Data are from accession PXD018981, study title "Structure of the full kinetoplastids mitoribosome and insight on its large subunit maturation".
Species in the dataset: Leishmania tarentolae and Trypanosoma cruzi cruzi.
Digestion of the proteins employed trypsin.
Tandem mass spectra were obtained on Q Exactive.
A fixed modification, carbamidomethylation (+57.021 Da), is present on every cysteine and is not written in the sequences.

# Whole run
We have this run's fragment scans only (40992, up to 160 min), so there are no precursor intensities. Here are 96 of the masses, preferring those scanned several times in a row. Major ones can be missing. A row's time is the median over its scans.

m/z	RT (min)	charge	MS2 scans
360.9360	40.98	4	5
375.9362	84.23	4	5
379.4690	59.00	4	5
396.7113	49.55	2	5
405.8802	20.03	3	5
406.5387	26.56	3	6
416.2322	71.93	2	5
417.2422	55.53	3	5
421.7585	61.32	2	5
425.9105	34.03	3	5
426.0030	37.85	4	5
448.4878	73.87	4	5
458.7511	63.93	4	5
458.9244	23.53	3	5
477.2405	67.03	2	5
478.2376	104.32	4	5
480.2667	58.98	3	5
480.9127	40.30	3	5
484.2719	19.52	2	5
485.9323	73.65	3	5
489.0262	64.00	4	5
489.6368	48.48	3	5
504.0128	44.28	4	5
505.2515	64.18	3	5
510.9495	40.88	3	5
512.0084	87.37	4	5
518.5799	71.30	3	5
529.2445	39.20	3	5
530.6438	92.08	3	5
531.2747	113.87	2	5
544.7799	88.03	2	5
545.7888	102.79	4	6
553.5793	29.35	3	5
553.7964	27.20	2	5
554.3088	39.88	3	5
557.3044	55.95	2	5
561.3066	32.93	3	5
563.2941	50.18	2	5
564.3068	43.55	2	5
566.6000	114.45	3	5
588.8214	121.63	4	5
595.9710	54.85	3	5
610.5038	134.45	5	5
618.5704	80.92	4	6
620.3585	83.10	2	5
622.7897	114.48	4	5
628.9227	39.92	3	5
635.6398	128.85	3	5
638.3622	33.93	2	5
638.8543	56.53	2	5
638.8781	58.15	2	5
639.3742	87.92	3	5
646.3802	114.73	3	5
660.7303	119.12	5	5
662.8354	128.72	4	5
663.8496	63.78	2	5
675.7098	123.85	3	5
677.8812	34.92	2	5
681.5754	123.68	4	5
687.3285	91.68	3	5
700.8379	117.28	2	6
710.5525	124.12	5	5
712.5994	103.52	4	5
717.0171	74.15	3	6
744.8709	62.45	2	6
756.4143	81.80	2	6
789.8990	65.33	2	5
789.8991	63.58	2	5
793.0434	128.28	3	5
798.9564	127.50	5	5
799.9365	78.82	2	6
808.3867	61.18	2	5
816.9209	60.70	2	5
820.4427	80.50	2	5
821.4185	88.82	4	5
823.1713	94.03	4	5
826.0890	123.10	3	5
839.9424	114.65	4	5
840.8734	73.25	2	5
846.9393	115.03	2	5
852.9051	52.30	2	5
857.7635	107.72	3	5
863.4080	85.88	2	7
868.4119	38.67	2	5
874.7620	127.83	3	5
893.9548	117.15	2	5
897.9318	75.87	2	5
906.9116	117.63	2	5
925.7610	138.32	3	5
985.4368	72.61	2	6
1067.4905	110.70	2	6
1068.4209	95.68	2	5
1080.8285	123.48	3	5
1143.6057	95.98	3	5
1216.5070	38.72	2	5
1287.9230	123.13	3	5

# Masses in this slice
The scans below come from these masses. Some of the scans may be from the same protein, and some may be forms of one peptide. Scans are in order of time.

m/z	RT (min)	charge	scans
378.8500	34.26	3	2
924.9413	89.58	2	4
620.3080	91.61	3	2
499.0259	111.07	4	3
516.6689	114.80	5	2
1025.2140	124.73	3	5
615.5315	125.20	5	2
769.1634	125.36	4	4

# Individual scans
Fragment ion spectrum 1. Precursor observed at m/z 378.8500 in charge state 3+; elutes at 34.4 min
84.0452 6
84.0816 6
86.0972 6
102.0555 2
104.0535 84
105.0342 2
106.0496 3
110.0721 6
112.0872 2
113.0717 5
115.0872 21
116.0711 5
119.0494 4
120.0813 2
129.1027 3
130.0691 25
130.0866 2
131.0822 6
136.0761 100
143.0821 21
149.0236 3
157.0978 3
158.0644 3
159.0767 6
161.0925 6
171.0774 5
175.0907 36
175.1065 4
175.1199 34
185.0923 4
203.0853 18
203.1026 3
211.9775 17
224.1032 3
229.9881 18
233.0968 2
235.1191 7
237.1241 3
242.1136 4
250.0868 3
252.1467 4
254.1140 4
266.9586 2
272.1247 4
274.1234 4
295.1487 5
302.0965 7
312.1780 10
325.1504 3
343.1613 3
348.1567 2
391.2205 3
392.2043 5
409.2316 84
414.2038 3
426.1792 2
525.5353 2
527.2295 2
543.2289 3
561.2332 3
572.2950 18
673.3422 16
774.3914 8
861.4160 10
Peak labels:
m/z 104.0535: Imm-M
m/z 110.0721: Imm-H
m/z 112.0872: Imm-R-17
m/z 115.0872: int(AA-28)
m/z 131.0822: int(AS-28)
m/z 136.0761: Imm-Y
m/z 143.0821: int(AA)
m/z 159.0767: int(AS)
m/z 175.0907: a2
m/z 175.1065: int(TT-28)
m/z 175.1199: y1
m/z 185.0923: int(TT-18)
m/z 203.0853: b2
m/z 203.1026: int(TT)
m/z 235.1191: int(PH)
m/z 274.1234: b3
m/z 295.1487: y2-17
m/z 312.1780: y2
m/z 391.2205: y3-18
m/z 392.2043: y3-17
m/z 409.2316: y3
m/z 572.2950: y4
m/z 673.3422: y5
m/z 774.3914: y6
m/z 861.4160: y7
Candidates: {"MAASTTYPHR": "99%"}

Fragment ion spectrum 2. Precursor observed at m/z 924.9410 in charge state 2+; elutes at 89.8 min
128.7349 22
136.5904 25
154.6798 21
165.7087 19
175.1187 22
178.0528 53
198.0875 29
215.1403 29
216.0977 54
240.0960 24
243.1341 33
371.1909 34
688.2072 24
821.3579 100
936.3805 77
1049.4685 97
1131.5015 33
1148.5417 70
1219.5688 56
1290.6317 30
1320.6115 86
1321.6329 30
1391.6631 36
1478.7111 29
Peak labels:
m/z 175.1187: y1
m/z 198.0875: int(QS-18)
m/z 215.1403: a2
m/z 216.0977: int(QS)
m/z 243.1341: b2
m/z 371.1909: b3
m/z 821.3579: y7
m/z 936.3805: y8
m/z 1049.4685: y9
m/z 1131.5015: y10-17
m/z 1148.5417: y10
m/z 1219.5688: y11
m/z 1320.6115: y12
m/z 1391.6631: y13
m/z 1478.7111: y14
Candidates: {"LEQSATAVLDACQEASR": "99%"}

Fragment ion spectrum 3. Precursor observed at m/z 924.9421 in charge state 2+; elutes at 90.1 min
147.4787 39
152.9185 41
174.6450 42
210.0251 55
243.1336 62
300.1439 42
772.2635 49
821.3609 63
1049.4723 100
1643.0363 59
Same precursor as scan 2 and at about the same time. Shared peaks include scan 2's b2, y7 and y9.
Peak labels:
m/z 243.1336: b2
m/z 821.3609: y7
m/z 1049.4723: y9
Candidates: {"LEQSATAVLDACQEASR": "60%"}

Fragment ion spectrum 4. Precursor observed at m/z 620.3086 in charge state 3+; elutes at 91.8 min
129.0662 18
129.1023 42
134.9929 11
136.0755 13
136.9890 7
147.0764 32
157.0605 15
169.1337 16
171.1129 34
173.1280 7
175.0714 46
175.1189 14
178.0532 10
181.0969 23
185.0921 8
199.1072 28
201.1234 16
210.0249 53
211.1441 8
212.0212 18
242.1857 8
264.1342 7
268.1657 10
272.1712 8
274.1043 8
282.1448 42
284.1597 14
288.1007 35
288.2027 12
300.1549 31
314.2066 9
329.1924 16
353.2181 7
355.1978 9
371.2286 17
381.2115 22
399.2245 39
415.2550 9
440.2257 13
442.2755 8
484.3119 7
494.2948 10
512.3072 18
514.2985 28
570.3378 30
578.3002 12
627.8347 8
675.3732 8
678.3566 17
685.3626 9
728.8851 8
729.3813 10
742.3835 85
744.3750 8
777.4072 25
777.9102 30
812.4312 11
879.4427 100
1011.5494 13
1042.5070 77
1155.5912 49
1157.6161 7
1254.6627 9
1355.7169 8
Peak labels:
m/z 136.0755: Imm-Y
m/z 147.0764: a2
m/z 157.0605: b2-18
m/z 171.1129: int(LG)
m/z 173.1280: int(TV-28)
m/z 175.0714: b2
m/z 175.1189: y1
m/z 181.0969: int(PT-18)
m/z 199.1072: int(PT)
m/z 201.1234: int(TV)
m/z 268.1657: int(LGP)
m/z 272.1712: y2
m/z 282.1448: int(PTT-18)
m/z 288.1007: b3-18
m/z 300.1549: int(PTT)
m/z 314.2066: int(TVL)
m/z 329.1924: y3
m/z 399.2245: int(PTTV)
m/z 415.2550: int(TTVL)
m/z 440.2257: y8^2
m/z 442.2755: y4
m/z 512.3072: int(PTTVL)
m/z 570.3378: y5
m/z 578.3002: y10^2
m/z 627.8347: y11^2
m/z 675.3732: int(PTTVLY)
m/z 678.3566: y12^2
m/z 685.3626: y6
m/z 728.8851: y13^2
m/z 729.3813: y13^2+i
m/z 742.3835: y7
m/z 777.4072: y14^2
m/z 777.9102: y14^2+i
m/z 879.4427: y8
m/z 1042.5070: y9
m/z 1155.5912: y10
m/z 1254.6627: y11
m/z 1355.7169: y12
Candidates: {"SSMPTTVLYHGDQLGPR": "99%"}

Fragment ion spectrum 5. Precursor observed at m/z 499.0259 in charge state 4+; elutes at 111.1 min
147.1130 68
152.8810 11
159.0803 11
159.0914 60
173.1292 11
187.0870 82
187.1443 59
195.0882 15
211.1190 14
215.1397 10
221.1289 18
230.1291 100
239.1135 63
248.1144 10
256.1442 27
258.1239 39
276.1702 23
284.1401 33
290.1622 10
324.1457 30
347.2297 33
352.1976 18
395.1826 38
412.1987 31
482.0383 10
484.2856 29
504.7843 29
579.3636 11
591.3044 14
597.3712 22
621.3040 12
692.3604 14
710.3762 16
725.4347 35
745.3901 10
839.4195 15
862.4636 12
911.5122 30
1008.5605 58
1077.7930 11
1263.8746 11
Peak labels:
m/z 147.1130: y1
m/z 159.0914: Imm-W
m/z 187.1443: int(TL-28)
m/z 211.1190: int(HT-28)
m/z 215.1397: int(TL)
m/z 230.1291: a2
m/z 239.1135: int(HT)
m/z 256.1442: int(PW-28)
m/z 258.1239: b2
m/z 276.1702: int(FK)
m/z 284.1401: int(PW)
m/z 324.1457: int(WH)
m/z 347.2297: y3
m/z 352.1976: int(HTL)
m/z 395.1826: b3
m/z 412.1987: int(PWQ)
m/z 484.2856: y4
m/z 504.7843: y8^2
m/z 579.3636: y5-18
m/z 591.3044: b5-18
m/z 597.3712: y5
m/z 692.3604: b6-18
m/z 725.4347: y6
m/z 839.4195: b7-18
m/z 911.5122: y7
m/z 1008.5605: y8
Candidates: {"AWHTLTFKPWQLHTVK": "99%"}

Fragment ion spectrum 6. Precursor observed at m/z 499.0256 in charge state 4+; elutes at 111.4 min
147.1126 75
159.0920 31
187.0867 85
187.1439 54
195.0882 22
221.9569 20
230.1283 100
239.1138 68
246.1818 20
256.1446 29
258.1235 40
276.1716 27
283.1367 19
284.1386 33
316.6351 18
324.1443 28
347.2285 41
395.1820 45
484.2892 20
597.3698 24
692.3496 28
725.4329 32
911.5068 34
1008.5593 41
Same precursor as scan 5 and at about the same time. Shared peaks include that scan's b3, y1, y3, y4, y5, y6, y7 and y8.
Peak labels:
m/z 147.1126: y1
m/z 159.0920: Imm-W
m/z 230.1283: a2
m/z 239.1138: int(HT)
m/z 246.1818: y2
m/z 256.1446: int(PW-28)
m/z 258.1235: b2
m/z 276.1716: int(FK)
m/z 284.1386: int(PW)
m/z 324.1443: int(WH)
m/z 347.2285: y3
m/z 395.1820: b3
m/z 484.2892: y4
m/z 597.3698: y5
m/z 692.3496: b6-18
m/z 725.4329: y6
m/z 911.5068: y7
m/z 1008.5593: y8
Candidates: {"AWHTLTFKPWQLHTVK": "99%"}

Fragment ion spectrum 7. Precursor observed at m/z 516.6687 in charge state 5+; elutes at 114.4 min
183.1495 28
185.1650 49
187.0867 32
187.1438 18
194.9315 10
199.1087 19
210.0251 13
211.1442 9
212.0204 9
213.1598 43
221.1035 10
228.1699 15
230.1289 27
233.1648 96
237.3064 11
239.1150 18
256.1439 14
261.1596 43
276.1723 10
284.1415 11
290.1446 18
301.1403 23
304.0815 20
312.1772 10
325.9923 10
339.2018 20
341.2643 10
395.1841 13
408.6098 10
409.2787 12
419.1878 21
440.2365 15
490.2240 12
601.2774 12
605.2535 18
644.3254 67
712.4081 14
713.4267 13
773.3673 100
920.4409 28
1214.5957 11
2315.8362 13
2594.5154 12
Peak labels:
m/z 230.1289: a2
m/z 290.1446: y2
m/z 395.1841: b3
m/z 419.1878: y3
m/z 490.2240: y4
m/z 605.2535: y5
Candidates: {"AWHTLTFKPWQLHTVKDAEDR": "90%"}

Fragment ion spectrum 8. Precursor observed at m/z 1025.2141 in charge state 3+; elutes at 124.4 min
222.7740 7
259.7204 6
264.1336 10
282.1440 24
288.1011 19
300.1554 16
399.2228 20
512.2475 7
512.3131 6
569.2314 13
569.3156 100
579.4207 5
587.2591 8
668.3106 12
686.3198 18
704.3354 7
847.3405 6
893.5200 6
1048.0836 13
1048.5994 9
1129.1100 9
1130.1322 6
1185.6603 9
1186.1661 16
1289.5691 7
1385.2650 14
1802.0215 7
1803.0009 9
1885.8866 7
Peak labels:
m/z 282.1440: int(PTT-18)
m/z 288.1011: b3-18
m/z 300.1554: int(PTT)
m/z 399.2228: y7^2
m/z 569.3156: y5
m/z 587.2591: b6-18
m/z 686.3198: b7-18
m/z 704.3354: b7
m/z 1129.1100: y20^2
m/z 1185.6603: y21^2
m/z 1186.1661: y21^2+i
m/z 1289.5691: b12
Candidates: {"SSMPTTVLYHGDQLGPRPLIILDHSVAR": "60%"}

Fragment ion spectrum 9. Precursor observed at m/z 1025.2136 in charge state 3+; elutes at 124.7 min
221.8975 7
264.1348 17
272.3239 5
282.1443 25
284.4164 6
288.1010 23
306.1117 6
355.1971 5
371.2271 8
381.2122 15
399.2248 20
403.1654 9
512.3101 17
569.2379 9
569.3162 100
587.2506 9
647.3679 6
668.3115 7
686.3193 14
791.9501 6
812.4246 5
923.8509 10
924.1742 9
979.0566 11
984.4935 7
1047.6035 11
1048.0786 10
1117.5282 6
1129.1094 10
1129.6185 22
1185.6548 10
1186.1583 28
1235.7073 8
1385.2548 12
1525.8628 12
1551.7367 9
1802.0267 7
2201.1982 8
Peak labels:
m/z 288.1010: b3-18
m/z 306.1117: b3
m/z 399.2248: y7^2
m/z 403.1654: b4
m/z 512.3101: y9^2
m/z 569.3162: y5
m/z 587.2506: b6-18
m/z 686.3193: b7-18
m/z 979.0566: y18^2
m/z 1117.5282: b10
m/z 1129.1094: y20^2
m/z 1129.6185: y20^2+i
m/z 1185.6548: y21^2
Candidates: {"SSMPTTVLYHGDQLGPRPLIILDHSVAR": "90%"}

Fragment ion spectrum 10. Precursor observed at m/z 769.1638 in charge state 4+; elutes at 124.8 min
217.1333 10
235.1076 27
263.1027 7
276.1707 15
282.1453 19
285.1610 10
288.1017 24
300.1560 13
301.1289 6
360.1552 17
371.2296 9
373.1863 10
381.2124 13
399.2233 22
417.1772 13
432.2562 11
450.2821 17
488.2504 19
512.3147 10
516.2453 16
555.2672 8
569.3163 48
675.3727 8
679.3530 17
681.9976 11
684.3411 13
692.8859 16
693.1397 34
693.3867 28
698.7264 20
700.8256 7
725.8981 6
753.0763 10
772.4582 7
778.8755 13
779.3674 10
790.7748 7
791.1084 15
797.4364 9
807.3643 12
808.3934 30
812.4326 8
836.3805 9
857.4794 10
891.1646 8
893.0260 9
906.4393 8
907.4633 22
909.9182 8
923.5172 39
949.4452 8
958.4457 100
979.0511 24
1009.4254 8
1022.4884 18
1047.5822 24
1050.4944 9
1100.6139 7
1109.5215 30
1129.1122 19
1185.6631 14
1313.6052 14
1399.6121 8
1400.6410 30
Same neutral mass as scan 9, at another charge and at about the same time. The peaks in common include that scan's y5, y7^2, y18^2, y20^2 and y21^2.
Peak labels:
m/z 282.1453: int(PTT-18)
m/z 285.1610: y5^2
m/z 288.1017: b3-18
m/z 300.1560: int(PTT)
m/z 399.2233: y7^2
m/z 432.2562: y4
m/z 569.3163: y5
m/z 675.3727: int(PTTVLY)
m/z 684.3411: y6
m/z 692.8859: y25^4
m/z 693.1397: y25^4+i
m/z 693.3867: y25^4+2i
m/z 698.7264: y19^3
m/z 753.0763: y20^3
m/z 772.4582: y14^2
m/z 790.7748: y21^3
m/z 791.1084: y21^3+i
m/z 797.4364: y7
m/z 857.4794: y23^3
m/z 891.1646: y24^3
m/z 893.0260: y16^2
m/z 923.5172: y25^3
m/z 979.0511: y18^2
m/z 1047.5822: y19^2
m/z 1129.1122: y20^2
m/z 1185.6631: y21^2
m/z 1399.6121: b13-18
m/z 1400.6410: b13-17
Candidates: {"SSMPTTVLYHGDQLGPRPLIILDHSVAR": "90%"}
Another precursor seems to contribute: DFKPFDGVSGFSDVENDRFK/3 at m/z 769.36, with b2 263.1027, y3 450.2821, b4 488.2504, y5 679.3530, b7 807.3643, y6 808.3934, b8 906.4393, y7 907.4633, y8 1022.4884, b10 1050.4944, y9 1109.5215, y11 1313.6052

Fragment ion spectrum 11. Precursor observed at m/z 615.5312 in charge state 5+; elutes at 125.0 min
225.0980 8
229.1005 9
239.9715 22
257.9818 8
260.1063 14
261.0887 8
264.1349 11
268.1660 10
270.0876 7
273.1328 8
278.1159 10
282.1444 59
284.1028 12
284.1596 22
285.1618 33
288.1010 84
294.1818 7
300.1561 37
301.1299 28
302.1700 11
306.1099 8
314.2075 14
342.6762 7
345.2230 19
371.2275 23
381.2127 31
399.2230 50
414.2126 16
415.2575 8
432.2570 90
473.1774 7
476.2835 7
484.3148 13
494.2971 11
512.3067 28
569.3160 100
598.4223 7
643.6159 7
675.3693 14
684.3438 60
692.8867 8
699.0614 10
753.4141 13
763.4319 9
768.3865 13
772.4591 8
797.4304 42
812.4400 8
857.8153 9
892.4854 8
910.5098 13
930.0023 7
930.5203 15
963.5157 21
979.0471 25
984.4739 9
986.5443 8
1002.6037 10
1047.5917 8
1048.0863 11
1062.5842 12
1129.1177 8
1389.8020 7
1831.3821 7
Same neutral mass as scan 9, in a different charge state and at about the same time. Shared peaks include that scan's b3, y5, y7^2, y9^2, y18^2 and y20^2.
Peak labels:
m/z 225.0980: int(HS)
m/z 229.1005: int(MP)
m/z 268.1660: int(LGP)
m/z 273.1328: int(YH-28)
m/z 278.1159: a3
m/z 282.1444: int(PTT-18)
m/z 284.1596: int(TTV-18)
m/z 285.1618: y5^2
m/z 288.1010: b3-18
m/z 300.1561: int(PTT)
m/z 301.1299: int(YH)
m/z 302.1700: int(TTV)
m/z 306.1099: b3
m/z 314.2075: int(TVL)
m/z 342.6762: y6^2
m/z 345.2230: y3
m/z 399.2230: y7^2
m/z 414.2126: int(LYH)
m/z 415.2575: int(TTVL)
m/z 432.2570: y4
m/z 473.1774: int(YHGD)
m/z 512.3067: y9^2
m/z 569.3160: y5
m/z 675.3693: int(PTTVLY)
m/z 684.3438: y6
m/z 772.4591: y14^2
m/z 797.4304: y7
m/z 892.4854: y8-18
m/z 910.5098: y8
m/z 979.0471: y18^2
m/z 1047.5917: y19^2
m/z 1048.0863: y19^2+i
m/z 1129.1177: y20^2
Candidates: {"SSMPTTVLYHGDQLGPRPLIILDHSVAR": "90%"}

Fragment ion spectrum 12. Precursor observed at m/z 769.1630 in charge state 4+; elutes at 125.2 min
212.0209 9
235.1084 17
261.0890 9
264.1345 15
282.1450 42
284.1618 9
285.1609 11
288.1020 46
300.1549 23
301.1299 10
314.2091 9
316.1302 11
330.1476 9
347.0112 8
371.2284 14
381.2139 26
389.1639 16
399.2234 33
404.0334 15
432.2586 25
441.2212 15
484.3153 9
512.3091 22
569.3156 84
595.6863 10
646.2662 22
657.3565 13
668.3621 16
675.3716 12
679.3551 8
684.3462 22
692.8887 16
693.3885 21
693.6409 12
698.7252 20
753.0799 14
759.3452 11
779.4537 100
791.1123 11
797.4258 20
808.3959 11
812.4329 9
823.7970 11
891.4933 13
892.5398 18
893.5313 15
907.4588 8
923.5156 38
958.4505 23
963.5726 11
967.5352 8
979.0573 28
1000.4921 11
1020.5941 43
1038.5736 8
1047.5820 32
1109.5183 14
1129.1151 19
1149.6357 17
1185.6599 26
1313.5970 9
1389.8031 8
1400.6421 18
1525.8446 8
Same precursor as scan 10 and at about the same time. Recurring here: scan 10's y18^2, y19^2, y19^3, y20^2, y20^3, y21^2, y25^3 and y25^4.
Peak labels:
m/z 282.1450: int(PTT-18)
m/z 285.1609: y5^2
m/z 288.1020: b3-18
m/z 300.1549: int(PTT)
m/z 314.2091: int(TVL)
m/z 330.1476: int(MPT)
m/z 399.2234: y7^2
m/z 432.2586: y4
m/z 512.3091: y9^2
m/z 569.3156: y5
m/z 595.6863: y16^3
m/z 675.3716: int(PTTVLY)
m/z 684.3462: y6
m/z 692.8887: y25^4
m/z 698.7252: y19^3
m/z 753.0799: y20^3
m/z 797.4258: y7
m/z 823.7970: y22^3
m/z 923.5156: y25^3
m/z 979.0573: y18^2
m/z 1038.5736: y19-18^2
m/z 1047.5820: y19^2
m/z 1129.1151: y20^2
m/z 1185.6599: y21^2
Candidates: {"SSMPTTVLYHGDQLGPRPLIILDHSVAR": "90%"}

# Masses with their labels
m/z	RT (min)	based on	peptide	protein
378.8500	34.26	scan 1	MAASTTYPHR	Uncharacterized protein (A0A640KEJ8)
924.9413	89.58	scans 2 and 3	LEQSATAVLDACQEASR	Uncharacterized protein (A0A640KEJ8)
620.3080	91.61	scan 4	SSMPTTVLYHGDQLGPR	Uncharacterized protein (A0A640KEJ8)
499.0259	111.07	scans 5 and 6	AWHTLTFKPWQLHTVK	Uncharacterized protein (A0A640KEJ8)
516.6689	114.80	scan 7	AWHTLTFKPWQLHTVKDAEDR	Uncharacterized protein (A0A640KEJ8)
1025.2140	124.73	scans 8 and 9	SSMPTTVLYHGDQLGPRPLIILDHSVAR	Uncharacterized protein (A0A640KEJ8)
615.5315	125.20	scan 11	SSMPTTVLYHGDQLGPRPLIILDHSVAR	Uncharacterized protein (A0A640KEJ8)
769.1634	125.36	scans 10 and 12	SSMPTTVLYHGDQLGPRPLIILDHSVAR	Uncharacterized protein (A0A640KEJ8)

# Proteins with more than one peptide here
- Scans 1, 2, 4, 5, 6, 7, 9, 10, 11 and 12: 6 peptides of Uncharacterized protein (LtaPh_1706900, A0A640KEJ8). These scans cover residues 71-136 and 200-209 of its 416 residues. Scans 3 and 8 may belong here too.